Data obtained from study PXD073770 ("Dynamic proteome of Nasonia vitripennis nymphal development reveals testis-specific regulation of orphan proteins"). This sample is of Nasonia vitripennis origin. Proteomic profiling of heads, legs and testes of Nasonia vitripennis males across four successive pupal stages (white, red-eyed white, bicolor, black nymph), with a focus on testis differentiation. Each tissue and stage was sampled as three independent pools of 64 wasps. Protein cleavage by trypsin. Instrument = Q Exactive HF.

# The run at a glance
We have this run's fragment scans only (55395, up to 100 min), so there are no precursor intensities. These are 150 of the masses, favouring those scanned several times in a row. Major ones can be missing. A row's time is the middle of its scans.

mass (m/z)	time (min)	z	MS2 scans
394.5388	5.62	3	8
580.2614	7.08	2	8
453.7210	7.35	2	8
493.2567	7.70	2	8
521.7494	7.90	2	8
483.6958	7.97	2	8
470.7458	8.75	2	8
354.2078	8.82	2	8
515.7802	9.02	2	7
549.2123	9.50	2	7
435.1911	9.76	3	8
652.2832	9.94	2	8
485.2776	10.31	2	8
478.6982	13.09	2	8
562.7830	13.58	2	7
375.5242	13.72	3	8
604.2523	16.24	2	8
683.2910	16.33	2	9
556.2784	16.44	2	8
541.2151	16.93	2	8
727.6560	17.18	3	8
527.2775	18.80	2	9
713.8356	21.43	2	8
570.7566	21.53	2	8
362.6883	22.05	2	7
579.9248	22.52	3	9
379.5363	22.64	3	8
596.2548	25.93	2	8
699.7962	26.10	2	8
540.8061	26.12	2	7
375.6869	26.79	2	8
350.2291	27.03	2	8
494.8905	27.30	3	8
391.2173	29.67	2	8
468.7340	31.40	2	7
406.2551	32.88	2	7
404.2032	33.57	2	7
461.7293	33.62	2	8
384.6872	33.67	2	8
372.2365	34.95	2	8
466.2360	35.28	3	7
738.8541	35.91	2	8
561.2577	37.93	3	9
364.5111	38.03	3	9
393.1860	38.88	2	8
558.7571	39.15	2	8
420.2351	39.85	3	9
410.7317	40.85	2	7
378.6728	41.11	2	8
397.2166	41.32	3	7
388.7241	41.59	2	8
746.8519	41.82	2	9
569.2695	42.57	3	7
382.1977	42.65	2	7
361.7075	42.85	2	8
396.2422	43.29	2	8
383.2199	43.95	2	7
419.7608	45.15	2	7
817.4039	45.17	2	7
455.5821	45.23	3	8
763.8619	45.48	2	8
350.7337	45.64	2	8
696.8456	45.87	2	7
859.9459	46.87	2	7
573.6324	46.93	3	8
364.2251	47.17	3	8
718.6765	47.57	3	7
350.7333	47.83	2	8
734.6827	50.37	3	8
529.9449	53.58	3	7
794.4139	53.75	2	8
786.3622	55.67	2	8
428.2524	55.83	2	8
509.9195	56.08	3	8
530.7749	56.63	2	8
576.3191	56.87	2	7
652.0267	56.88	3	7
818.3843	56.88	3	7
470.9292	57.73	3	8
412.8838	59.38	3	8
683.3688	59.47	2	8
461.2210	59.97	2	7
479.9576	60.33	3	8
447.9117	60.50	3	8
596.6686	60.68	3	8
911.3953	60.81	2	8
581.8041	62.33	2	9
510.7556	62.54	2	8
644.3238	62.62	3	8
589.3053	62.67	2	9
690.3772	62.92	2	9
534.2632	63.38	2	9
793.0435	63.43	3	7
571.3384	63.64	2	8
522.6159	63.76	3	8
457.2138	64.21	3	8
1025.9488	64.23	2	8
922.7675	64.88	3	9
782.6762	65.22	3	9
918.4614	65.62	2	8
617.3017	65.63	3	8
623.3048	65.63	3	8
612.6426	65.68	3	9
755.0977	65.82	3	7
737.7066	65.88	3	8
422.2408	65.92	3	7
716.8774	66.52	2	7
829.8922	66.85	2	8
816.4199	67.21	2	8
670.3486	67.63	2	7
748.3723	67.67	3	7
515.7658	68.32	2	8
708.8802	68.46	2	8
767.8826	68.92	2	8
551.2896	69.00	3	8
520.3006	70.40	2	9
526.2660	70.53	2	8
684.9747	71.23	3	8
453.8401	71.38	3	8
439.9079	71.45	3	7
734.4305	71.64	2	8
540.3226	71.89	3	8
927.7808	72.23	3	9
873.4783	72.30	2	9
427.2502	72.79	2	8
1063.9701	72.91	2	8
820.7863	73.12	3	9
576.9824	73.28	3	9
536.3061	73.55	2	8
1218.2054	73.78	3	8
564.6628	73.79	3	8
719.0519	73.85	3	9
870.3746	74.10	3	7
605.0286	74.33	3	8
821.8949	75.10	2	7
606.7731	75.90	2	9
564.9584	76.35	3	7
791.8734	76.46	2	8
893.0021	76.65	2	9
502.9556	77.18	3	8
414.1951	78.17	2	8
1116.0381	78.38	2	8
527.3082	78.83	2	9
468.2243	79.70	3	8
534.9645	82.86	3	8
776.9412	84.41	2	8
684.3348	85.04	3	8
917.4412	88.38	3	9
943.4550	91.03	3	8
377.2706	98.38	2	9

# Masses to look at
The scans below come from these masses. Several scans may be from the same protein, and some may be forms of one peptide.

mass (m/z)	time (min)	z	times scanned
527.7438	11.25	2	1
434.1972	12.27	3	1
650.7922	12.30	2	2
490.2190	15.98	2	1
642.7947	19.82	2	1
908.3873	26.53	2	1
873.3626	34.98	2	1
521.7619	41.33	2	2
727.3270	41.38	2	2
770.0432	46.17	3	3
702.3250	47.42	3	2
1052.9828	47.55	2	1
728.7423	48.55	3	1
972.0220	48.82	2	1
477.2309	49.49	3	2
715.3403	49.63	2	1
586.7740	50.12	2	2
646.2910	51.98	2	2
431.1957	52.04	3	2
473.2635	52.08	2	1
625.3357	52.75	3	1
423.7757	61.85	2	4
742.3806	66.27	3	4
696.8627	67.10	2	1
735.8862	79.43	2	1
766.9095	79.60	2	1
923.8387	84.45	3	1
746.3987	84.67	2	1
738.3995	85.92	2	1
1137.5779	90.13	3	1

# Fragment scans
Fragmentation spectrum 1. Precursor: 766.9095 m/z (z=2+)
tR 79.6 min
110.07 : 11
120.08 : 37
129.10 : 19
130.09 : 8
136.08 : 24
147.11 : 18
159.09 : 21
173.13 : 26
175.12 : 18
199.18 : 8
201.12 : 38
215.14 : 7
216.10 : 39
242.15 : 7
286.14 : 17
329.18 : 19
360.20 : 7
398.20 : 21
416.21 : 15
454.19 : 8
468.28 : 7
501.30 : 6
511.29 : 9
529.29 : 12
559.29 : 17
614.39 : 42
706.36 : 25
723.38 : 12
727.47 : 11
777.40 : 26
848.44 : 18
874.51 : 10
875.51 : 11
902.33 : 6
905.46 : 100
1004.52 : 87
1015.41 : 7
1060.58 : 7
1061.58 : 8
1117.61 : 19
Ranked matches:
* SISQIVGAAFGAAGQR (confidence 99%)
From: Probable methylmalonate-semialdehyde/malonate-semialdehyde dehydrogenase [acylating], mitochondrial (A0A7M7T9Z3)
Interpreted peaks:
m/z 120.08: imm(F)
m/z 173.13: a(2)
m/z 175.12: y(1)
m/z 201.12: b(2)
m/z 216.10: int SQ
m/z 242.15: int QI
m/z 329.18: int ISQ
m/z 360.20: y(3)
m/z 398.20: b(4)-18
m/z 416.21: b(4)
m/z 501.30: a(5)
m/z 511.29: b(5)-18
m/z 529.29: b(5)
m/z 559.29: y(6)
m/z 706.36: y(7)
m/z 777.40: y(8)
m/z 848.44: y(9)
m/z 905.46: y(10)
m/z 1004.52: y(11)
m/z 1117.61: y(12)

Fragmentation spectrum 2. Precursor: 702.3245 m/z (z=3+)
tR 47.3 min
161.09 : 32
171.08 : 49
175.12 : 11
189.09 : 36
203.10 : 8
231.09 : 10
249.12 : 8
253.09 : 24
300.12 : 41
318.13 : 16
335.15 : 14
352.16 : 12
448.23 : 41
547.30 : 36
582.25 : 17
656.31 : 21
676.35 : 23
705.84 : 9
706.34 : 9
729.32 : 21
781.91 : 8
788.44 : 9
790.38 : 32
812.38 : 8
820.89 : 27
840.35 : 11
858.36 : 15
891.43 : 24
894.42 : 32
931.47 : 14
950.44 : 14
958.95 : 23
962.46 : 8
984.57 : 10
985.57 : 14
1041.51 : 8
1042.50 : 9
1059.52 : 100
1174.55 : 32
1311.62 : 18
Ranked matches:
* STEFTEVHDPATNEVIC(cam)R (confidence 99%)
From: Probable methylmalonate-semialdehyde/malonate-semialdehyde dehydrogenase [acylating], mitochondrial (A0A7M7T9Z3)
Interpreted peaks:
m/z 161.09: a(2)
m/z 171.08: b(2)-18
m/z 175.12: y(1)
m/z 189.09: b(2)
m/z 249.12: int FT
m/z 253.09: int HD
m/z 300.12: b(3)-18
m/z 318.13: b(3)
m/z 335.15: y(2)
m/z 352.16: int VHD
m/z 448.23: y(3)
m/z 547.30: y(4)
m/z 656.31: y(11)(2+)
m/z 676.35: y(5)
m/z 705.84: y(12)(2+)
m/z 706.34: y(12)(2+)+i
m/z 790.38: y(6)
m/z 820.89: y(14)(2+)
m/z 891.43: y(7)
m/z 894.42: y(15)(2+)
m/z 950.44: y(16)-17(2+)
m/z 958.95: y(16)(2+)
m/z 962.46: y(8)
m/z 1041.51: y(9)-18
m/z 1042.50: y(9)-17
m/z 1059.52: y(9)
m/z 1174.55: y(10)
m/z 1311.62: y(11)

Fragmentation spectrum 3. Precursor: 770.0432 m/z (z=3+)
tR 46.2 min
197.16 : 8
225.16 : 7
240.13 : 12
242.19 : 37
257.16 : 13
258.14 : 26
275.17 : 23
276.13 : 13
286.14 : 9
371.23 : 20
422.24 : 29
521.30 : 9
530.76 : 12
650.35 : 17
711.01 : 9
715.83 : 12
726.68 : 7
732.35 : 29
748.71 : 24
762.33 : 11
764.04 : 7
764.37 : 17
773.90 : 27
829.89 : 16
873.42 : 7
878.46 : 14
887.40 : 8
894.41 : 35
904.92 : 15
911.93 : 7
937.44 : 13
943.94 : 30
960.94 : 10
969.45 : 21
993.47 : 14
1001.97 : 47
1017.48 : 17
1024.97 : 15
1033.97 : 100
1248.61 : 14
Ranked matches:
* LKEEM(ox)DAARPTGDLDEVFQK (confidence 99%)
From: Uncharacterized protein (103316540, A0A7M7H654)
Interpreted peaks:
m/z 225.16: b(2)-17
m/z 242.19: b(2)
m/z 257.16: y(2)-18
m/z 258.14: y(2)-17
m/z 275.17: y(2)
m/z 276.13: int FQ
m/z 286.14: int GDL
m/z 371.23: b(3)
m/z 422.24: y(3)
m/z 521.30: y(4)
m/z 530.76: b(9)(2+)
m/z 650.35: y(5)
m/z 715.83: b(13)(2+)
m/z 732.35: y(19)(3+)
m/z 748.71: precursor-64(3+)
m/z 762.33: b(6)
m/z 764.04: precursor-18(3+)
m/z 764.37: precursor-17(3+)
m/z 773.90: y(14)(2+)
m/z 829.89: b(15)(2+)
m/z 878.46: y(7)
m/z 894.41: b(16)(2+)
m/z 904.92: y(16)(2+)
m/z 937.44: y(17)-64(2+)
m/z 943.94: b(17)(2+)
m/z 960.94: y(17)-17(2+)
m/z 969.45: y(17)(2+)
m/z 993.47: y(8)
m/z 1001.97: y(18)-64(2+)
m/z 1017.48: b(18)(2+)
m/z 1024.97: y(18)-18(2+)
m/z 1033.97: y(18)(2+)
m/z 1248.61: y(11)

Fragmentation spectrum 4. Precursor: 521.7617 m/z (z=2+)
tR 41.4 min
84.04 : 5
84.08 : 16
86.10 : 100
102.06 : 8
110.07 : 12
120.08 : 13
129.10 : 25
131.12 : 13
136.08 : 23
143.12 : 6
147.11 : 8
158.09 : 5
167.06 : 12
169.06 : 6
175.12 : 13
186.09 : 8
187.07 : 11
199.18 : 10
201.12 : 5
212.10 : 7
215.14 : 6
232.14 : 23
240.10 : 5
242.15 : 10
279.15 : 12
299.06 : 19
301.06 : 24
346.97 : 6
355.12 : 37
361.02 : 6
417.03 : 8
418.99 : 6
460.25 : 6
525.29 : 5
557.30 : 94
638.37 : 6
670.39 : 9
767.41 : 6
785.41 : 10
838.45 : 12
Ranked matches:
* EGADLPLDGR (confidence 99%)
From: Probable methylmalonate-semialdehyde/malonate-semialdehyde dehydrogenase [acylating], mitochondrial (A0A7M7T9Z3)
Interpreted peaks:
m/z 84.04: imm(E-18)
m/z 86.10: imm(L/I)
m/z 102.06: a(1)
m/z 158.09: y(1)-17
m/z 169.06: b(2)-18
m/z 175.12: y(1)
m/z 187.07: b(2)
m/z 232.14: y(2)
m/z 240.10: b(3)-18
m/z 279.15: y(5)(2+)
m/z 355.12: b(4)-18
m/z 460.25: y(4)
m/z 557.30: y(5)
m/z 670.39: y(6)
m/z 785.41: y(7)
Probable second peptide in the scan: LQNAGAGIAELNHVR, charge 3, m/z 521.62; its peaks: b(2) 242.15, y(4) 525.29, y(5) 638.37, y(6) 767.41, y(7) 838.45

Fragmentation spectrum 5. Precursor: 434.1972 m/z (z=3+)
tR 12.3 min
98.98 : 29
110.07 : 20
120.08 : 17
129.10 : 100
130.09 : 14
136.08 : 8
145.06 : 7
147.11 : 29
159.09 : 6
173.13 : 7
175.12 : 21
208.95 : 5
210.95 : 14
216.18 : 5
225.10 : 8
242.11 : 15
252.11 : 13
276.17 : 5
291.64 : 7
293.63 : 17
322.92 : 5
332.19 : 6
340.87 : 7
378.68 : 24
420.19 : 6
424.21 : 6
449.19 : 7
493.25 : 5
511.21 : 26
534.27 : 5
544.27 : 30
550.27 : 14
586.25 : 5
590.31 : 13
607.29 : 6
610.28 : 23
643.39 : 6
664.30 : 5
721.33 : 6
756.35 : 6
Ranked matches:
* NHC(cam)VVM(ox)PDANK (confidence 99%)
From: Probable methylmalonate-semialdehyde/malonate-semialdehyde dehydrogenase [acylating], mitochondrial (A0A7M7T9Z3)
Interpreted peaks:
m/z 110.07: imm(H)
m/z 129.10: y(1)-18
m/z 130.09: y(1)-17
m/z 147.11: y(1)
m/z 252.11: b(2)
m/z 332.19: y(3)
m/z 511.21: b(4)
m/z 544.27: y(5)
m/z 610.28: b(5)

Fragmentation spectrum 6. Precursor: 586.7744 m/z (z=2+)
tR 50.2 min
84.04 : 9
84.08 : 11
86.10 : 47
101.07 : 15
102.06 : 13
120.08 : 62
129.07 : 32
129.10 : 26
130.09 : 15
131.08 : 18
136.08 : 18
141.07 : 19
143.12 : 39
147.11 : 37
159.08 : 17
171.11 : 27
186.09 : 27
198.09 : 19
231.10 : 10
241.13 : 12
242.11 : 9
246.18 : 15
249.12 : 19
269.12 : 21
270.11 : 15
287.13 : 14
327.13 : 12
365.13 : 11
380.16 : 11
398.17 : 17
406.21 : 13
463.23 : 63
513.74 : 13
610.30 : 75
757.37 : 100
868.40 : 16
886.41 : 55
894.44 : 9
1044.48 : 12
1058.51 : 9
Ranked matches:
* AGGTEFFGC(cam)VK (confidence 99%)
From: Uncharacterized protein (103316540, A0A7M7H654)
Interpreted peaks:
m/z 84.04: imm(E-18)
m/z 84.08: imm(K-17)
m/z 101.07: a(2)
m/z 102.06: imm(E)
m/z 120.08: imm(F)
m/z 129.07: b(2)
m/z 129.10: y(1)-18
m/z 130.09: y(1)-17
m/z 131.08: int GT-28
m/z 141.07: int GT-18
m/z 147.11: y(1)
m/z 159.08: int GT
m/z 186.09: b(3)
m/z 231.10: int TE
m/z 246.18: y(2)
m/z 269.12: b(4)-18
m/z 287.13: b(4)
m/z 365.13: int FGC(cam)
m/z 398.17: b(5)-18
m/z 406.21: y(3)
m/z 463.23: y(4)
m/z 513.74: y(9)-18(2+)
m/z 610.30: y(5)
m/z 757.37: y(6)
m/z 868.40: y(7)-18
m/z 886.41: y(7)
m/z 1044.48: y(9)

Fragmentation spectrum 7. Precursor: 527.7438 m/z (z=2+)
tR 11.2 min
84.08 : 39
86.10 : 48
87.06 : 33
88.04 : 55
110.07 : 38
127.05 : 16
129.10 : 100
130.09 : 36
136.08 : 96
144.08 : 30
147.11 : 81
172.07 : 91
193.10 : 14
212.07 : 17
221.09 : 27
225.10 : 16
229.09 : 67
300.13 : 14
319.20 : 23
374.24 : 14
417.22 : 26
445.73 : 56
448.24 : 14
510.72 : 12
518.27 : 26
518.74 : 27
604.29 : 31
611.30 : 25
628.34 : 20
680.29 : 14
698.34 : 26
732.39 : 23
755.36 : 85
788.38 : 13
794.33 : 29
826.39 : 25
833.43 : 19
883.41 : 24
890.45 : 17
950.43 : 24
Ranked matches:
* NGGAGSYETAK (confidence 99%)
From: Uncharacterized protein (103316540, A0A7M7H654)
Interpreted peaks:
m/z 84.08: imm(K-17)
m/z 87.06: a(1)
m/z 129.10: y(1)-18
m/z 130.09: y(1)-17
m/z 136.08: imm(Y)
m/z 144.08: a(2)
m/z 147.11: y(1)
m/z 172.07: b(2)
m/z 212.07: b(3)-17
m/z 229.09: b(3)
m/z 300.13: b(4)
m/z 319.20: y(3)
m/z 448.24: y(4)
m/z 611.30: y(5)
m/z 698.34: y(6)
m/z 755.36: y(7)
m/z 826.39: y(8)
m/z 883.41: y(9)
Probable second peptide in the scan: YGTKDDNIK, charge 2, m/z 527.26; its peaks: b(2) 221.09, y(3) 374.24, y(5) 604.29, b(6) 680.29, y(6) 732.39, b(7) 794.33, y(7) 833.43

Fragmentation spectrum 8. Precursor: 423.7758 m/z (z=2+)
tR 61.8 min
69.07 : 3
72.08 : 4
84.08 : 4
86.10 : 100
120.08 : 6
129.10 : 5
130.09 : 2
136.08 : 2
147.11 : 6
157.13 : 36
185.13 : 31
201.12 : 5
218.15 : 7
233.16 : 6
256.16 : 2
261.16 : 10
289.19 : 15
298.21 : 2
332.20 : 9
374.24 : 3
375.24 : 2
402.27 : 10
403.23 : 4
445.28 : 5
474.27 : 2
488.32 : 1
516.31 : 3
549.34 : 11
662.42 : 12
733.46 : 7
Ranked matches:
* IALFIAAK (confidence 99%)
From: Uncharacterized protein (103316540, A0A7M7H654)
Interpreted peaks:
m/z 84.08: imm(K-17)
m/z 86.10: imm(L/I)
m/z 120.08: imm(F)
m/z 129.10: y(1)-18
m/z 130.09: y(1)-17
m/z 147.11: y(1)
m/z 157.13: a(2)
m/z 185.13: b(2)
m/z 201.12: y(2)-17
m/z 218.15: y(2)
m/z 233.16: int LF-28
m/z 256.16: int IAA
m/z 261.16: int LF
m/z 289.19: y(3)
m/z 298.21: b(3)
m/z 332.20: int ALF
m/z 374.24: int LFI
m/z 402.27: y(4)
m/z 445.28: b(4)
m/z 549.34: y(5)
m/z 662.42: y(6)
m/z 733.46: y(7)

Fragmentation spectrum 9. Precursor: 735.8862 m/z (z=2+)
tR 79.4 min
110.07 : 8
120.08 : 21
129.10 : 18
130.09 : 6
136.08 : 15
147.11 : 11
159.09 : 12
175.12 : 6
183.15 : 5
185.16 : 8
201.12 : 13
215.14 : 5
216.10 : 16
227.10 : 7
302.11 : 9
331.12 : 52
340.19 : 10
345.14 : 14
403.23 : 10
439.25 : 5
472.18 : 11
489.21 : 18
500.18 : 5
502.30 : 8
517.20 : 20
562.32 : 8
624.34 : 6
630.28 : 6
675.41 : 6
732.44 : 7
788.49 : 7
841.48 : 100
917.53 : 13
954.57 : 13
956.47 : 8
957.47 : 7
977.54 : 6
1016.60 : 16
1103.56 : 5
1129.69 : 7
Ranked matches:
* TNDWIPEIVNAAK (confidence 99%)
From: Probable methylmalonate-semialdehyde/malonate-semialdehyde dehydrogenase [acylating], mitochondrial (A0A7M7T9Z3)
Interpreted peaks:
m/z 129.10: y(1)-18
m/z 130.09: y(1)-17
m/z 147.11: y(1)
m/z 159.09: imm(W)
m/z 201.12: y(2)-17
m/z 216.10: b(2)
m/z 227.10: int PE
m/z 302.11: int DW
m/z 331.12: b(3)
m/z 340.19: int IPE
m/z 403.23: y(4)
m/z 439.25: int PEIV
m/z 489.21: a(4)
m/z 500.18: b(4)-17
m/z 502.30: y(5)
m/z 517.20: b(4)
m/z 630.28: b(5)
m/z 841.48: y(8)
m/z 954.57: y(9)

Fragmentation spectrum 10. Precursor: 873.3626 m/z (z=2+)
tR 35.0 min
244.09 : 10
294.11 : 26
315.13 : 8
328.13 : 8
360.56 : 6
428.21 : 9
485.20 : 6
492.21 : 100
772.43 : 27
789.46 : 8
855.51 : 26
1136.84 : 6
Ranked matches:
* AGDATDISSSTTM(ox)PTM(ox)Q (confidence 90%)
From: Probable methylmalonate-semialdehyde/malonate-semialdehyde dehydrogenase [acylating], mitochondrial (A0A7M7T9Z3)
Interpreted peaks:
m/z 244.09: b(3)
m/z 294.11: y(2)
m/z 315.13: b(4)
m/z 428.21: y(4)-64
m/z 492.21: y(4)

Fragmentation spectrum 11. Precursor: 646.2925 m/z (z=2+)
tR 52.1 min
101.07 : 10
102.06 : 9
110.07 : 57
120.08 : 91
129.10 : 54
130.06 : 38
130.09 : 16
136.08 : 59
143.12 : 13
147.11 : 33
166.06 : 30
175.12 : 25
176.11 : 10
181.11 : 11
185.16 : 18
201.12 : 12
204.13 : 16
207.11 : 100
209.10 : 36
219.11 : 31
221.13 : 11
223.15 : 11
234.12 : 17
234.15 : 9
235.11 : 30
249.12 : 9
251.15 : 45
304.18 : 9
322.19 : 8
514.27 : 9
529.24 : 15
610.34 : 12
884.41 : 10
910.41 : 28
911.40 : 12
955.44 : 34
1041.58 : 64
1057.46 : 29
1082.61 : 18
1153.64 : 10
Ranked matches:
* SFFGDSHFYGK (confidence 99%)
From: Probable methylmalonate-semialdehyde/malonate-semialdehyde dehydrogenase [acylating], mitochondrial (A0A7M7T9Z3)
Interpreted peaks:
m/z 110.07: imm(H)
m/z 120.08: imm(F)
m/z 129.10: y(1)-18
m/z 130.09: y(1)-17
m/z 136.08: imm(Y)
m/z 147.11: y(1)
m/z 204.13: y(2)
m/z 207.11: a(2)
m/z 235.11: b(2)
m/z 514.27: y(4)
m/z 529.24: y(9)(2+)
m/z 910.41: y(8)
m/z 1057.46: y(9)

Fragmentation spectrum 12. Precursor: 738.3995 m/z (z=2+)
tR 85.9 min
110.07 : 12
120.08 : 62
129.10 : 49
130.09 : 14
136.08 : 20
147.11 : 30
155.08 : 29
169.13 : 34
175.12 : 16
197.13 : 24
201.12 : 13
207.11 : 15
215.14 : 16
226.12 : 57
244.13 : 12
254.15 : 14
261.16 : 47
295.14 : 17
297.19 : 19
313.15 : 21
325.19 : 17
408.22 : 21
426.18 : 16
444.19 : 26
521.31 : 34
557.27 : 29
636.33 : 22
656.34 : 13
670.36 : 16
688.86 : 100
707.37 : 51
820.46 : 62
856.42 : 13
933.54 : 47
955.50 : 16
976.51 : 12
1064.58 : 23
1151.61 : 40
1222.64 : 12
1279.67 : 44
Ranked matches:
* VPGASMILADLFNK (confidence 99%)
From: Probable methylmalonate-semialdehyde/malonate-semialdehyde dehydrogenase [acylating], mitochondrial (A0A7M7T9Z3)
Interpreted peaks:
m/z 120.08: imm(F)
m/z 129.10: y(1)-18
m/z 130.09: y(1)-17
m/z 147.11: y(1)
m/z 155.08: int PG
m/z 169.13: a(2)
m/z 197.13: b(2)
m/z 226.12: int PGA
m/z 244.13: y(2)-17
m/z 254.15: b(3)
m/z 261.16: y(2)
m/z 297.19: a(4)
m/z 313.15: int PGAS
m/z 325.19: b(4)
m/z 408.22: y(3)
m/z 444.19: int PGASM
m/z 521.31: y(4)
m/z 557.27: int PGASMI
m/z 636.33: y(5)
m/z 656.34: b(7)
m/z 688.86: y(13)(2+)
m/z 707.37: y(6)
m/z 820.46: y(7)
m/z 933.54: y(8)
m/z 955.50: b(10)
m/z 1064.58: y(9)
m/z 1151.61: y(10)
m/z 1222.64: y(11)
m/z 1279.67: y(12)

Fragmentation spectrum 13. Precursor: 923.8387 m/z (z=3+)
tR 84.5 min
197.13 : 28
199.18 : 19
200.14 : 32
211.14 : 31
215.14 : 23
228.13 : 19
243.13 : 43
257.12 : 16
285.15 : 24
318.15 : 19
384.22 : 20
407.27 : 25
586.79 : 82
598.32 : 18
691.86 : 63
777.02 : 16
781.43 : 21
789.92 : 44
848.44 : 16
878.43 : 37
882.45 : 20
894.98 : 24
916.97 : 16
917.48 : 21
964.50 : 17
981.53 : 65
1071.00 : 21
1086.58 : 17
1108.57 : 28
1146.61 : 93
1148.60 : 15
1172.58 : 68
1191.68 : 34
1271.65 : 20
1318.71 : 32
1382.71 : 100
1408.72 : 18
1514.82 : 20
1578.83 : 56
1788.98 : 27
Ranked matches:
* IEAGQVGINVPIPVPLPM(ox)FSFTGNKK (confidence 90%)
From: Probable methylmalonate-semialdehyde/malonate-semialdehyde dehydrogenase [acylating], mitochondrial (A0A7M7T9Z3)
Interpreted peaks:
m/z 197.13: int VP
m/z 200.14: int QV-28
m/z 211.14: int PI
m/z 215.14: a(2)
m/z 228.13: int QV
m/z 243.13: b(2)
m/z 257.12: int AGQ
m/z 285.15: int GQV
m/z 384.22: int VGIN
m/z 407.27: int VPIP
m/z 586.79: y(10)(2+)
m/z 598.32: b(6)
m/z 691.86: y(12)(2+)
m/z 781.43: y(7)
m/z 789.92: y(14)(2+)
m/z 882.45: b(9)
m/z 894.98: y(16)(2+)
m/z 964.50: b(10)-17
m/z 981.53: b(10)
m/z 1086.58: y(20)(2+)
m/z 1108.57: y(10)-64
m/z 1172.58: y(10)
m/z 1191.68: b(12)
m/z 1318.71: y(12)-64
m/z 1382.71: y(12)
m/z 1578.83: y(14)
m/z 1788.98: y(16)

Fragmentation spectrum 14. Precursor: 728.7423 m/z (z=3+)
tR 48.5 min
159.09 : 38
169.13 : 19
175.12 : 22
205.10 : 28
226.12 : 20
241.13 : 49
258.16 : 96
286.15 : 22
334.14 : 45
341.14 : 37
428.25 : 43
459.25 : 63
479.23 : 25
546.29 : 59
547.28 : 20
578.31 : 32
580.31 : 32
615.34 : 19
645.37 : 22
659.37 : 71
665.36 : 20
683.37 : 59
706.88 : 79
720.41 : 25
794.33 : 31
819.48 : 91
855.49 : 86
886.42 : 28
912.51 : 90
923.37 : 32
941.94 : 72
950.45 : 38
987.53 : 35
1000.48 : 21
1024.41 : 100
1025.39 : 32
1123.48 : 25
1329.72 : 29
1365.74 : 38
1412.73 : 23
Ranked matches:
* LKVNAGHVPGADLGPVISPQSK (confidence 90%)
From: Probable methylmalonate-semialdehyde/malonate-semialdehyde dehydrogenase [acylating], mitochondrial (A0A7M7T9Z3)
Interpreted peaks:
m/z 226.12: int PQ
m/z 341.14: int PGAD
m/z 428.25: y(8)(2+)
m/z 459.25: y(4)
m/z 546.29: y(5)
m/z 580.31: b(12)(2+)
m/z 659.37: y(6)
m/z 665.36: b(14)(2+)
m/z 683.37: y(14)(2+)
m/z 720.41: b(7)
m/z 819.48: b(8)
m/z 855.49: y(8)
m/z 912.51: y(9)
m/z 1329.72: b(14)
m/z 1365.74: y(14)

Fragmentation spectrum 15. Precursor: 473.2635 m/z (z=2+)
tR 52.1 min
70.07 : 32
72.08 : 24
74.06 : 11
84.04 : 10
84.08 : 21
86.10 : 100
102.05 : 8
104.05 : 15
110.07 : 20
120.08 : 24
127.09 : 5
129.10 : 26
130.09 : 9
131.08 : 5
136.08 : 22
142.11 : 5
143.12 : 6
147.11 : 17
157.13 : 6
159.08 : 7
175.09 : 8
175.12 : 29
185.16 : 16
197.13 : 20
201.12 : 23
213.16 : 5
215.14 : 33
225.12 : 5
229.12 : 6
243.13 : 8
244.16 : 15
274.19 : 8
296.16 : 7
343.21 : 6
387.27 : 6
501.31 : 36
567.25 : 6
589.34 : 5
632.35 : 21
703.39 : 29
Ranked matches:
* ELAMNLVR (confidence 99%)
From: Probable methylmalonate-semialdehyde/malonate-semialdehyde dehydrogenase [acylating], mitochondrial (A0A7M7T9Z3)
Interpreted peaks:
m/z 72.08: imm(V)
m/z 84.04: imm(E-18)
m/z 86.10: imm(L/I)
m/z 102.05: a(1)
m/z 104.05: imm(M)
m/z 175.12: y(1)
m/z 185.16: int LV-28
m/z 213.16: int LV
m/z 215.14: a(2)
m/z 225.12: b(2)-18
m/z 243.13: b(2)
m/z 274.19: y(2)
m/z 296.16: b(3)-18
m/z 387.27: y(3)
m/z 501.31: y(4)
m/z 632.35: y(5)
m/z 703.39: y(6)

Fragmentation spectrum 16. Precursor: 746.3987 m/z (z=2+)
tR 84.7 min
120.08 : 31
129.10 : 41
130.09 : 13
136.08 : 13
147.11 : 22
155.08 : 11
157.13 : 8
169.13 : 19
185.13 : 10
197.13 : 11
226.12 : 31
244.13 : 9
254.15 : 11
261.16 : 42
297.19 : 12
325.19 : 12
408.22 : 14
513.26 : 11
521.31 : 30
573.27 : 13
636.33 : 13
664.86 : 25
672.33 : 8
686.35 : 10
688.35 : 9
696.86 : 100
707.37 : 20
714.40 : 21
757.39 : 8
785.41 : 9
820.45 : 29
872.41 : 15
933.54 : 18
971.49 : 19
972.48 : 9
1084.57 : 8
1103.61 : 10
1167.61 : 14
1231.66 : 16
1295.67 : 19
Relative to scan 12, this peptide measures about 16.00 Da heavier. Shared peaks include that scan's y(1), y(2), y(3), y(4), y(5), y(6), y(7) and y(8). Shifted by that mass, divided by the ion's charge: scan 12's b(7) to 672.33, b(10) to 971.49, y(10) to 1167.61, y(12) to 1295.67, y(13)(2+) to 696.86.
Ranked matches:
* VPGASM(ox)ILADLFNK (confidence 99%)
From: Probable methylmalonate-semialdehyde/malonate-semialdehyde dehydrogenase [acylating], mitochondrial (A0A7M7T9Z3)
Interpreted peaks:
m/z 120.08: imm(F)
m/z 129.10: y(1)-18
m/z 130.09: y(1)-17
m/z 147.11: y(1)
m/z 155.08: int PG
m/z 157.13: int LA-28
m/z 169.13: a(2)
m/z 185.13: int LA
m/z 197.13: b(2)
m/z 226.12: int PGA
m/z 244.13: y(2)-17
m/z 254.15: b(3)
m/z 261.16: y(2)
m/z 297.19: a(4)
m/z 325.19: b(4)
m/z 408.22: y(3)
m/z 521.31: y(4)
m/z 573.27: int PGASM(ox)I
m/z 636.33: y(5)
m/z 664.86: y(13)-64(2+)
m/z 672.33: b(7)
m/z 688.35: y(13)-17(2+)
m/z 696.86: y(13)(2+)
m/z 707.37: y(6)
m/z 714.40: precursor-64(2+)
m/z 785.41: b(8)
m/z 820.45: y(7)
m/z 933.54: y(8)
m/z 971.49: b(10)
m/z 1084.57: b(11)
m/z 1103.61: y(10)-64
m/z 1167.61: y(10)
m/z 1231.66: y(12)-64
m/z 1295.67: y(12)

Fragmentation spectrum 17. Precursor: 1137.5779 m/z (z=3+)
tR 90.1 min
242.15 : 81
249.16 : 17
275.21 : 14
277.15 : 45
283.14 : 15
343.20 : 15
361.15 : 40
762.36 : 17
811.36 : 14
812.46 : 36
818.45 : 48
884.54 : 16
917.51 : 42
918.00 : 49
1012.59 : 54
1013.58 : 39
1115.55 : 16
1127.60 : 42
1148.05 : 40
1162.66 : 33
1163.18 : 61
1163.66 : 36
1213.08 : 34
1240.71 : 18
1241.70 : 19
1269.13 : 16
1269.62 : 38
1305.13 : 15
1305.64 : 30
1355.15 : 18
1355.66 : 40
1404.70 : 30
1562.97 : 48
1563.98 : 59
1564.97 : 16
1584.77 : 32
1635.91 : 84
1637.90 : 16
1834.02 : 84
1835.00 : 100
Ranked matches:
* LQTC(cam)VVTALEGC(cam)EDPTPANLLDSIFNYIKK at M+1 (confidence 90%)
From: Uncharacterized protein (103316540, A0A7M7H654)
Interpreted peaks:
m/z 242.15: b(2)
m/z 249.16: int YI-28
m/z 275.21: y(2)
m/z 277.15: int YI
m/z 283.14: int PAN
m/z 343.20: b(3)
m/z 361.15: int TC(cam)V
m/z 812.46: y(6)
m/z 818.45: y(14)(2+)
m/z 917.51: y(16)(2+)
m/z 1012.59: y(8)
m/z 1127.60: y(9)
m/z 1148.05: y(20)(2+)
m/z 1240.71: y(10)
m/z 1269.13: y(22)(2+)
m/z 1355.15: y(24)(2+)
m/z 1404.70: y(25)(2+)
m/z 1584.77: y(28)(2+)
m/z 1635.91: y(14)
m/z 1834.02: y(16)

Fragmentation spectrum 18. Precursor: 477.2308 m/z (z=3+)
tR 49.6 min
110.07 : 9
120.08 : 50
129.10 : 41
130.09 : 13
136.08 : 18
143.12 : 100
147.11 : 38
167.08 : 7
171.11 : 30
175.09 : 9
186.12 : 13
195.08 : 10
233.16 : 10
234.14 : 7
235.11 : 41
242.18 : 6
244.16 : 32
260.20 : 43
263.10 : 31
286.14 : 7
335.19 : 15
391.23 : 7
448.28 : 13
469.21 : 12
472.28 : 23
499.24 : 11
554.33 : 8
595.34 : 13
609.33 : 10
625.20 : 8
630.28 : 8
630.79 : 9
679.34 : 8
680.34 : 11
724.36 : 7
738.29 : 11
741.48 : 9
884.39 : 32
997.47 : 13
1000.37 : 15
Ranked matches:
* AVDFIC(cam)DHPDIK (confidence 99%)
From: Probable methylmalonate-semialdehyde/malonate-semialdehyde dehydrogenase [acylating], mitochondrial (A0A7M7T9Z3)
Interpreted peaks:
m/z 110.07: imm(H)
m/z 120.08: imm(F)
m/z 129.10: y(1)-18
m/z 130.09: y(1)-17
m/z 143.12: a(2)
m/z 147.11: y(1)
m/z 171.11: b(2)
m/z 235.11: int DF-28
m/z 242.18: y(2)-18
m/z 260.20: y(2)
m/z 263.10: int DF
m/z 286.14: b(3)
m/z 472.28: y(4)
m/z 499.24: y(8)(2+)
m/z 609.33: y(5)
m/z 630.28: y(10)(2+)
m/z 630.79: y(10)(2+)+i
m/z 724.36: y(6)
m/z 884.39: y(7)
m/z 997.47: y(8)

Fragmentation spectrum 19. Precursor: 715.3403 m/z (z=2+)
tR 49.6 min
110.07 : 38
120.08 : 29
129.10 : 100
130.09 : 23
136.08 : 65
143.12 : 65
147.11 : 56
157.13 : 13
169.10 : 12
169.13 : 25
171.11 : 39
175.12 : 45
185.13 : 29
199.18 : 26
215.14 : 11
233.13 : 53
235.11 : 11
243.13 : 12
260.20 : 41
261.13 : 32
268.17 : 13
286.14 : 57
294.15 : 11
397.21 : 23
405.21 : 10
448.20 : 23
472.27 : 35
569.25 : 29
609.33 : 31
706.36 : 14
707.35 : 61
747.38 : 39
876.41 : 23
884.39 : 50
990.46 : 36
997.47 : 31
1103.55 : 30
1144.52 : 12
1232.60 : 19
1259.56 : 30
Same neutral mass as scan 18, at another charge and at about the same time. The peaks in common include scan 18's b(2), b(3), y(1), y(2), y(4), y(5), y(7) and y(8).
Ranked matches:
* AVDFIC(cam)DHPDIK (confidence 99%)
From: Probable methylmalonate-semialdehyde/malonate-semialdehyde dehydrogenase [acylating], mitochondrial (A0A7M7T9Z3)
Interpreted peaks:
m/z 110.07: imm(H)
m/z 120.08: imm(F)
m/z 129.10: y(1)-18
m/z 130.09: y(1)-17
m/z 143.12: a(2)
m/z 147.11: y(1)
m/z 171.11: b(2)
m/z 260.20: y(2)
m/z 286.14: b(3)
m/z 472.27: y(4)
m/z 609.33: y(5)
m/z 706.36: y(6)-18
m/z 884.39: y(7)
m/z 997.47: y(8)
m/z 1259.56: y(10)

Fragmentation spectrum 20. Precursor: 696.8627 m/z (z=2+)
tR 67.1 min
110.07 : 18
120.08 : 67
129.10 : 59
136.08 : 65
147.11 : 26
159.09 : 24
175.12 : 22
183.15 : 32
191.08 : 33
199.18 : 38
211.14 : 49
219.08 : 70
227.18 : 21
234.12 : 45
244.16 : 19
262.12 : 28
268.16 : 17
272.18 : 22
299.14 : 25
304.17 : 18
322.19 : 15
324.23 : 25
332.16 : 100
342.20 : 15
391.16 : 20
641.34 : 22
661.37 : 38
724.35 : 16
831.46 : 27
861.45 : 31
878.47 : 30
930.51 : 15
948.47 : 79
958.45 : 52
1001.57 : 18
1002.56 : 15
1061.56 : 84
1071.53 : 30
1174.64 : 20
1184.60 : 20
Ranked matches:
* M(ox)AIISAEPIEFR (confidence 99%)
From: Serpin domain-containing protein (A0A7M7LQ85)
Interpreted peaks:
m/z 120.08: imm(F)
m/z 175.12: y(1)
m/z 183.15: int PI-28
m/z 191.08: a(2)
m/z 199.18: int II-28
m/z 211.14: int PI
m/z 219.08: b(2)
m/z 227.18: int II
m/z 268.16: b(3)-64
m/z 304.17: a(3)
m/z 322.19: y(2)
m/z 332.16: b(3)
m/z 661.37: y(5)
m/z 861.45: y(7)
m/z 948.47: y(8)
m/z 1061.56: y(9)
m/z 1071.53: b(10)
m/z 1174.64: y(10)

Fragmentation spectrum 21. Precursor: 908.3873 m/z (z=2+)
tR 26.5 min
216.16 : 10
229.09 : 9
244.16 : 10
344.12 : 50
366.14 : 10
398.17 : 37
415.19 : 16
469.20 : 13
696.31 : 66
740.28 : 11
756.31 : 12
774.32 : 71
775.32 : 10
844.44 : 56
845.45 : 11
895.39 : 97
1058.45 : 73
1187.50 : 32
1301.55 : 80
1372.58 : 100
Ranked matches:
* GGNDVANEYGC(cam)SNSSGVK at M+1 (confidence 90%)
From: Complex I-B17 (100116819, A0A7M6URY2)
Interpreted peaks:
m/z 229.09: b(3)
m/z 344.12: b(4)
m/z 740.28: b(8)-17
m/z 895.39: y(9)
m/z 1058.45: y(10)
m/z 1187.50: y(11)
m/z 1301.55: y(12)
m/z 1372.58: y(13)

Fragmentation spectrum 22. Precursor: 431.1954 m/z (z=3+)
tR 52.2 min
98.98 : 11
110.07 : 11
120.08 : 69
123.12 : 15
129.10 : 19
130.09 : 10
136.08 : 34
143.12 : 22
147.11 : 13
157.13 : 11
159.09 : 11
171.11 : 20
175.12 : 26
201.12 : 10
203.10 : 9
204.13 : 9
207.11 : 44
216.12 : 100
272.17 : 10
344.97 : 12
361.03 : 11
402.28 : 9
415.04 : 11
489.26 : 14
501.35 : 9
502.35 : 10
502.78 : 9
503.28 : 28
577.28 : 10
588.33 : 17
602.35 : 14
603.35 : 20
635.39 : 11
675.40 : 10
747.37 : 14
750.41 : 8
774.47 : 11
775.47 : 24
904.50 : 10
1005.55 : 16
Ranked matches:
* SFFGDSHFYGK (confidence 60%)
* something unlisted (confidence 40%)
From: Probable methylmalonate-semialdehyde/malonate-semialdehyde dehydrogenase [acylating], mitochondrial (A0A7M7T9Z3), if the peptide is right
Interpreted peaks:
m/z 110.07: imm(H)
m/z 120.08: imm(F)
m/z 129.10: y(1)-18
m/z 130.09: y(1)-17
m/z 136.08: imm(Y)
m/z 147.11: y(1)
m/z 204.13: y(2)
m/z 207.11: a(2)

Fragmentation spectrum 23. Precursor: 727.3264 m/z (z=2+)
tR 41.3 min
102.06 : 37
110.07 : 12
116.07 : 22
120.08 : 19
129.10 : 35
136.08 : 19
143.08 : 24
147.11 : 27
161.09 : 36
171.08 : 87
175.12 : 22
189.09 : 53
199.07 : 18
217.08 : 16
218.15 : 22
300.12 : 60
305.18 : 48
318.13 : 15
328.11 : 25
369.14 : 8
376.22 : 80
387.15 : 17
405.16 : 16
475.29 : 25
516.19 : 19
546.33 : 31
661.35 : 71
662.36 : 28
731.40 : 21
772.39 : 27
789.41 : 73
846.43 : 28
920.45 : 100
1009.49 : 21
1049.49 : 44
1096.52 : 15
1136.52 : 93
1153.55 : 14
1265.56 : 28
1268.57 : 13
Ranked matches:
* STESEMQDAVASAK (confidence 99%)
From: Probable methylmalonate-semialdehyde/malonate-semialdehyde dehydrogenase [acylating], mitochondrial (A0A7M7T9Z3)
Interpreted peaks:
m/z 102.06: imm(E)
m/z 129.10: y(1)-18
m/z 147.11: y(1)
m/z 161.09: a(2)
m/z 171.08: b(2)-18
m/z 189.09: b(2)
m/z 199.07: int ES-18
m/z 217.08: int ES
m/z 218.15: y(2)
m/z 300.12: b(3)-18
m/z 305.18: y(3)
m/z 318.13: b(3)
m/z 376.22: y(4)
m/z 387.15: b(4)-18
m/z 405.16: b(4)
m/z 475.29: y(5)
m/z 516.19: b(5)-18
m/z 546.33: y(6)
m/z 661.35: y(7)
m/z 772.39: y(8)-17
m/z 789.41: y(8)
m/z 920.45: y(9)
m/z 1049.49: y(10)
m/z 1136.52: y(11)
m/z 1265.56: y(12)

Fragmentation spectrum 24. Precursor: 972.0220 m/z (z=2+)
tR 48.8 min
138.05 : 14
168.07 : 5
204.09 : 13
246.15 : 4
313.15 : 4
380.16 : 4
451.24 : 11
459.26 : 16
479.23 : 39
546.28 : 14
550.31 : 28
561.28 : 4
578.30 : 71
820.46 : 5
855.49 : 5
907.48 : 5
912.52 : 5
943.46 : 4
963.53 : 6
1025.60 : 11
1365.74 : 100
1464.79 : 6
Compared with scan 14, this peptide measures about 241.18 Da lighter. Recurring here: scan 14's y(4), y(5), y(8) and y(14). Shifted by that mass: that scan's b(7) to 479.23 (b(5) here), b(8) to 578.30 (b(6) here).
Ranked matches:
* VNAGHVPGADLGPVISPQSK (confidence 90%)
From: Probable methylmalonate-semialdehyde/malonate-semialdehyde dehydrogenase [acylating], mitochondrial (A0A7M7T9Z3)
Interpreted peaks:
m/z 313.15: int SPQ
m/z 451.24: a(5)
m/z 459.26: y(4)
m/z 479.23: b(5)
m/z 546.28: y(5)
m/z 550.31: a(6)
m/z 561.28: b(6)-17
m/z 578.30: b(6)
m/z 855.49: y(8)
m/z 1025.60: y(10)
m/z 1365.74: y(14)
m/z 1464.79: y(15)

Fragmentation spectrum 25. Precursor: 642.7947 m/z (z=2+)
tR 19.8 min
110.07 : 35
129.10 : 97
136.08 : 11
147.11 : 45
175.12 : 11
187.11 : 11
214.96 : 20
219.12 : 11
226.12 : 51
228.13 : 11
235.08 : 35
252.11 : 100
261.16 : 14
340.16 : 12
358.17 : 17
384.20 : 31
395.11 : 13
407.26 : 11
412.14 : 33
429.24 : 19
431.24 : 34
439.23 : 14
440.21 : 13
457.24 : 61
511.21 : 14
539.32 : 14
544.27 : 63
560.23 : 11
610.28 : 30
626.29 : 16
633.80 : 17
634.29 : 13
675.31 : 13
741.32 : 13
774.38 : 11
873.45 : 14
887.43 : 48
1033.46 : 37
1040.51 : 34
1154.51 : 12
Relative to scan 5, the neutral mass is about 15.99 Da lighter. The peaks in common include that scan's b(2), b(4), b(5), y(1) and y(5).
Ranked matches:
* NHC(cam)VVMPDANK (confidence 99%)
From: Probable methylmalonate-semialdehyde/malonate-semialdehyde dehydrogenase [acylating], mitochondrial (A0A7M7T9Z3)
Interpreted peaks:
m/z 110.07: imm(H)
m/z 129.10: y(1)-18
m/z 147.11: y(1)
m/z 235.08: b(2)-17
m/z 252.11: b(2)
m/z 261.16: y(2)
m/z 395.11: b(3)-17
m/z 412.14: b(3)
m/z 511.21: b(4)
m/z 544.27: y(5)
m/z 610.28: b(5)
m/z 675.31: y(6)
m/z 741.32: b(6)
m/z 774.38: y(7)
m/z 873.45: y(8)

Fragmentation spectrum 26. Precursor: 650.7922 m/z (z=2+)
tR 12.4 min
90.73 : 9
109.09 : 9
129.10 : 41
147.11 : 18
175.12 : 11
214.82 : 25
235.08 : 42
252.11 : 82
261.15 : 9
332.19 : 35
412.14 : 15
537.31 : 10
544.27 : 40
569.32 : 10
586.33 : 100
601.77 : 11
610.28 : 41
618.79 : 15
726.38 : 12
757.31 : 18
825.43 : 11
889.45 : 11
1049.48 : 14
The same neutral mass as scan 5, at another charge and at about the same time. The peaks in common include that scan's b(2), b(5), y(1), y(3) and y(5).
Ranked matches:
* NHC(cam)VVM(ox)PDANK (confidence 99%)
From: Probable methylmalonate-semialdehyde/malonate-semialdehyde dehydrogenase [acylating], mitochondrial (A0A7M7T9Z3)
Interpreted peaks:
m/z 129.10: y(1)-18
m/z 147.11: y(1)
m/z 235.08: b(2)-17
m/z 252.11: b(2)
m/z 261.15: y(2)
m/z 332.19: y(3)
m/z 412.14: b(3)
m/z 544.27: y(5)
m/z 610.28: b(5)
m/z 618.79: precursor-64(2+)
m/z 726.38: y(7)-64
m/z 757.31: b(6)
m/z 889.45: y(8)
m/z 1049.48: y(9)

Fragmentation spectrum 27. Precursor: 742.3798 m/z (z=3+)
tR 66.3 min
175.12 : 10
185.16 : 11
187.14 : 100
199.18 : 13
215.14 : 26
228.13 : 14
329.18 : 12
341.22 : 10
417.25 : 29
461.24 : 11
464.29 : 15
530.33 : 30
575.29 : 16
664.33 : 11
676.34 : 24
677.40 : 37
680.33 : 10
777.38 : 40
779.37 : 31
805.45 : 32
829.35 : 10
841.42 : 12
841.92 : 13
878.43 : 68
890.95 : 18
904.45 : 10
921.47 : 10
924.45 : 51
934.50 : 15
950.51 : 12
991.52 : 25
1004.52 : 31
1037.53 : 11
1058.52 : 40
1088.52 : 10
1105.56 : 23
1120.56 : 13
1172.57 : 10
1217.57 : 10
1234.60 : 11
Ranked matches:
* LINANPYGNGTAIFTTNGASAR at M+2 (confidence 85%)
* something unlisted (confidence 15%)
From: Probable methylmalonate-semialdehyde/malonate-semialdehyde dehydrogenase [acylating], mitochondrial (A0A7M7T9Z3)
Interpreted peaks:
m/z 175.12: y(1)
m/z 199.18: a(2)
m/z 341.22: b(3)
m/z 461.24: y(5)
m/z 575.29: y(6)
m/z 676.34: y(7)
m/z 777.38: y(8)
m/z 924.45: y(9)
m/z 1037.53: y(10)

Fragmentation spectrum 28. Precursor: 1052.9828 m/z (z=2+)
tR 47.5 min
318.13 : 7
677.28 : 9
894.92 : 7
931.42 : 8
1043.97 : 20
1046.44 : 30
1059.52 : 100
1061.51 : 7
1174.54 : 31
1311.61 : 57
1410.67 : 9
Same neutral mass as scan 2, at another charge and at about the same time. Shared peaks include scan 2's b(3), y(9), y(10) and y(11).
Ranked matches:
* STEFTEVHDPATNEVIC(cam)R (confidence 90%)
From: Probable methylmalonate-semialdehyde/malonate-semialdehyde dehydrogenase [acylating], mitochondrial (A0A7M7T9Z3)
Interpreted peaks:
m/z 318.13: b(3)
m/z 677.28: b(6)-18
m/z 931.42: b(8)
m/z 1043.97: precursor-18(2+)
m/z 1046.44: b(9)
m/z 1059.52: y(9)
m/z 1174.54: y(10)
m/z 1311.61: y(11)
m/z 1410.67: y(12)

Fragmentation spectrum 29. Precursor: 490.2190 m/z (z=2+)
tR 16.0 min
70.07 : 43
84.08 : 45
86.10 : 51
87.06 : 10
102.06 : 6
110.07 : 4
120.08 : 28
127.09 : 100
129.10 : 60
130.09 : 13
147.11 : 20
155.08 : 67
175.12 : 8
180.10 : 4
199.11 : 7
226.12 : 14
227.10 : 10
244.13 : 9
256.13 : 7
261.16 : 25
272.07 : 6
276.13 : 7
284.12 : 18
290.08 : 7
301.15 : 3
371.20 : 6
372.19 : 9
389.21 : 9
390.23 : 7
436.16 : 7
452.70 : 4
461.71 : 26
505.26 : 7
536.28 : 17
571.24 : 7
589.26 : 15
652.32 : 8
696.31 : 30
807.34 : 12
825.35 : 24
Ranked matches:
* GPEC(cam)FQNK (confidence 99%)
From: Uncharacterized protein (103316540, A0A7M7H654)
Interpreted peaks:
m/z 70.07: imm(P)
m/z 84.08: imm(K-17)
m/z 87.06: imm(N)
m/z 102.06: imm(E)
m/z 120.08: imm(F)
m/z 127.09: a(2)
m/z 129.10: y(1)-18
m/z 130.09: y(1)-17
m/z 147.11: y(1)
m/z 155.08: b(2)
m/z 199.11: int PE-28
m/z 227.10: int PE
m/z 244.13: y(2)-17
m/z 256.13: a(3)
m/z 261.16: y(2)
m/z 272.07: int EC(cam)-18
m/z 276.13: int FQ
m/z 284.12: b(3)
m/z 290.08: int EC(cam)
m/z 371.20: y(3)-18
m/z 372.19: y(3)-17
m/z 389.21: y(3)
m/z 436.16: int C(cam)FQ
m/z 452.70: y(7)-18(2+)
m/z 461.71: y(7)(2+)
m/z 536.28: y(4)
m/z 696.31: y(5)
m/z 807.34: y(6)-18
m/z 825.35: y(6)

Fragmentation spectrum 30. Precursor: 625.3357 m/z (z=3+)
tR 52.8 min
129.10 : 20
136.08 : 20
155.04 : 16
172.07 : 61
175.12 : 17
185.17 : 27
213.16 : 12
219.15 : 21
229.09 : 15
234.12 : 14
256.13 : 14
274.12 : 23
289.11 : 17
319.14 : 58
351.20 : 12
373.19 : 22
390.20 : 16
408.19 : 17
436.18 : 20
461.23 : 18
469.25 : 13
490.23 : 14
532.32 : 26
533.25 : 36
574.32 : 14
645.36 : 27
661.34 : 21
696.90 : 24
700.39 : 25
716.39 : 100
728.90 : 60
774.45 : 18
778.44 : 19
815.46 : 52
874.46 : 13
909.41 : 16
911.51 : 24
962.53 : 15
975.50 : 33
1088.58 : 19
Ranked matches:
* GNFVGPTIITNVKPNM(ox)R (confidence 99%)
From: Probable methylmalonate-semialdehyde/malonate-semialdehyde dehydrogenase [acylating], mitochondrial (A0A7M7T9Z3)
Interpreted peaks:
m/z 155.04: b(2)-17
m/z 172.07: b(2)
m/z 175.12: y(1)
m/z 256.13: int GPT
m/z 319.14: b(3)
m/z 469.25: y(4)-64
m/z 533.25: y(4)
m/z 661.34: y(5)
m/z 696.90: y(13)-64(2+)
m/z 700.39: y(12)(2+)
m/z 728.90: y(13)(2+)
m/z 778.44: y(14)(2+)
m/z 874.46: y(7)
m/z 975.50: y(8)
m/z 1088.58: y(9)

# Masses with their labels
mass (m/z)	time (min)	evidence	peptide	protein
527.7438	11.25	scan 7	NGGAGSYETAK	Uncharacterized protein (A0A7M7H654)
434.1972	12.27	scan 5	NHC(cam)VVM(ox)PDANK	Probable methylmalonate-semialdehyde/malonate-semialdehyde dehydrogenase [acylating], mitochondrial (A0A7M7T9Z3)
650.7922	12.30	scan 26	NHC(cam)VVM(ox)PDANK	Probable methylmalonate-semialdehyde/malonate-semialdehyde dehydrogenase [acylating], mitochondrial (A0A7M7T9Z3)
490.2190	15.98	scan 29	GPEC(cam)FQNK	Uncharacterized protein (A0A7M7H654)
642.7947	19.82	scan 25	NHC(cam)VVMPDANK	Probable methylmalonate-semialdehyde/malonate-semialdehyde dehydrogenase [acylating], mitochondrial (A0A7M7T9Z3)
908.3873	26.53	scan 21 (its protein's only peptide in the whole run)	GGNDVANEYGC(cam)SNSSGVK at M+1	Complex I-B17 (A0A7M6URY2) (rests on one peptide)
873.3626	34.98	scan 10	AGDATDISSSTTM(ox)PTM(ox)Q	Probable methylmalonate-semialdehyde/malonate-semialdehyde dehydrogenase [acylating], mitochondrial (A0A7M7T9Z3)
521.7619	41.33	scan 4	EGADLPLDGR	Probable methylmalonate-semialdehyde/malonate-semialdehyde dehydrogenase [acylating], mitochondrial (A0A7M7T9Z3)
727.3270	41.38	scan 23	STESEMQDAVASAK	Probable methylmalonate-semialdehyde/malonate-semialdehyde dehydrogenase [acylating], mitochondrial (A0A7M7T9Z3)
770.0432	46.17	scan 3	LKEEM(ox)DAARPTGDLDEVFQK	Uncharacterized protein (A0A7M7H654)
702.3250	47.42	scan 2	STEFTEVHDPATNEVIC(cam)R	Probable methylmalonate-semialdehyde/malonate-semialdehyde dehydrogenase [acylating], mitochondrial (A0A7M7T9Z3)
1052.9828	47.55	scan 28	STEFTEVHDPATNEVIC(cam)R	Probable methylmalonate-semialdehyde/malonate-semialdehyde dehydrogenase [acylating], mitochondrial (A0A7M7T9Z3)
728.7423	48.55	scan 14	LKVNAGHVPGADLGPVISPQSK	Probable methylmalonate-semialdehyde/malonate-semialdehyde dehydrogenase [acylating], mitochondrial (A0A7M7T9Z3)
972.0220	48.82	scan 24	VNAGHVPGADLGPVISPQSK	Probable methylmalonate-semialdehyde/malonate-semialdehyde dehydrogenase [acylating], mitochondrial (A0A7M7T9Z3)
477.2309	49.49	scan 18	AVDFIC(cam)DHPDIK	Probable methylmalonate-semialdehyde/malonate-semialdehyde dehydrogenase [acylating], mitochondrial (A0A7M7T9Z3)
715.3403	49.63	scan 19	AVDFIC(cam)DHPDIK	Probable methylmalonate-semialdehyde/malonate-semialdehyde dehydrogenase [acylating], mitochondrial (A0A7M7T9Z3)
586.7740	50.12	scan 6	AGGTEFFGC(cam)VK	Uncharacterized protein (A0A7M7H654)
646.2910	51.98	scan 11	SFFGDSHFYGK	Probable methylmalonate-semialdehyde/malonate-semialdehyde dehydrogenase [acylating], mitochondrial (A0A7M7T9Z3)
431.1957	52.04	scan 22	SFFGDSHFYGK (uncertain)	Probable methylmalonate-semialdehyde/malonate-semialdehyde dehydrogenase [acylating], mitochondrial (A0A7M7T9Z3), if the peptide is right
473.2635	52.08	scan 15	ELAMNLVR	Probable methylmalonate-semialdehyde/malonate-semialdehyde dehydrogenase [acylating], mitochondrial (A0A7M7T9Z3)
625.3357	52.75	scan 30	GNFVGPTIITNVKPNM(ox)R	Probable methylmalonate-semialdehyde/malonate-semialdehyde dehydrogenase [acylating], mitochondrial (A0A7M7T9Z3)
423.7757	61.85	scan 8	IALFIAAK	Uncharacterized protein (A0A7M7H654)
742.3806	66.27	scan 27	LINANPYGNGTAIFTTNGASAR at M+2	Probable methylmalonate-semialdehyde/malonate-semialdehyde dehydrogenase [acylating], mitochondrial (A0A7M7T9Z3)
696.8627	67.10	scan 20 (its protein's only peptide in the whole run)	M(ox)AIISAEPIEFR	Serpin domain-containing protein (A0A7M7LQ85) (rests on one peptide)
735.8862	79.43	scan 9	TNDWIPEIVNAAK	Probable methylmalonate-semialdehyde/malonate-semialdehyde dehydrogenase [acylating], mitochondrial (A0A7M7T9Z3)
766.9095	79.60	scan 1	SISQIVGAAFGAAGQR	Probable methylmalonate-semialdehyde/malonate-semialdehyde dehydrogenase [acylating], mitochondrial (A0A7M7T9Z3)
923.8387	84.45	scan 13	IEAGQVGINVPIPVPLPM(ox)FSFTGNKK	Probable methylmalonate-semialdehyde/malonate-semialdehyde dehydrogenase [acylating], mitochondrial (A0A7M7T9Z3)
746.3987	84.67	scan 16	VPGASM(ox)ILADLFNK	Probable methylmalonate-semialdehyde/malonate-semialdehyde dehydrogenase [acylating], mitochondrial (A0A7M7T9Z3)
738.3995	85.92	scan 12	VPGASMILADLFNK	Probable methylmalonate-semialdehyde/malonate-semialdehyde dehydrogenase [acylating], mitochondrial (A0A7M7T9Z3)
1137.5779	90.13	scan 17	LQTC(cam)VVTALEGC(cam)EDPTPANLLDSIFNYIKK at M+1	Uncharacterized protein (A0A7M7H654)

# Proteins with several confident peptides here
- Scans 1, 2, 4, 5, 9, 10, 11, 12, 13, 14, 15, 16, 18, 19, 23, 24, 25, 26, 27, 28 and 30: 16 peptides of Probable methylmalonate-semialdehyde/malonate-semialdehyde dehydrogenase [acylating], mitochondrial (A0A7M7T9Z3). These scans cover residues 65-82, 86-99, 130-137, 226-239, 256-267, 300-310, 313-328, 341-353, 355-376, 389-398, 408-424, 449-470, 476-512 and 530-546 of its 546 residues. Scan 22 may belong here too.
- Scans 3, 6, 7, 8, 17 and 29: 6 peptides of Uncharacterized protein (103316540, A0A7M7H654). These scans cover residues 69-90, 98-117, 170-185 and 241-270 of its 312 residues.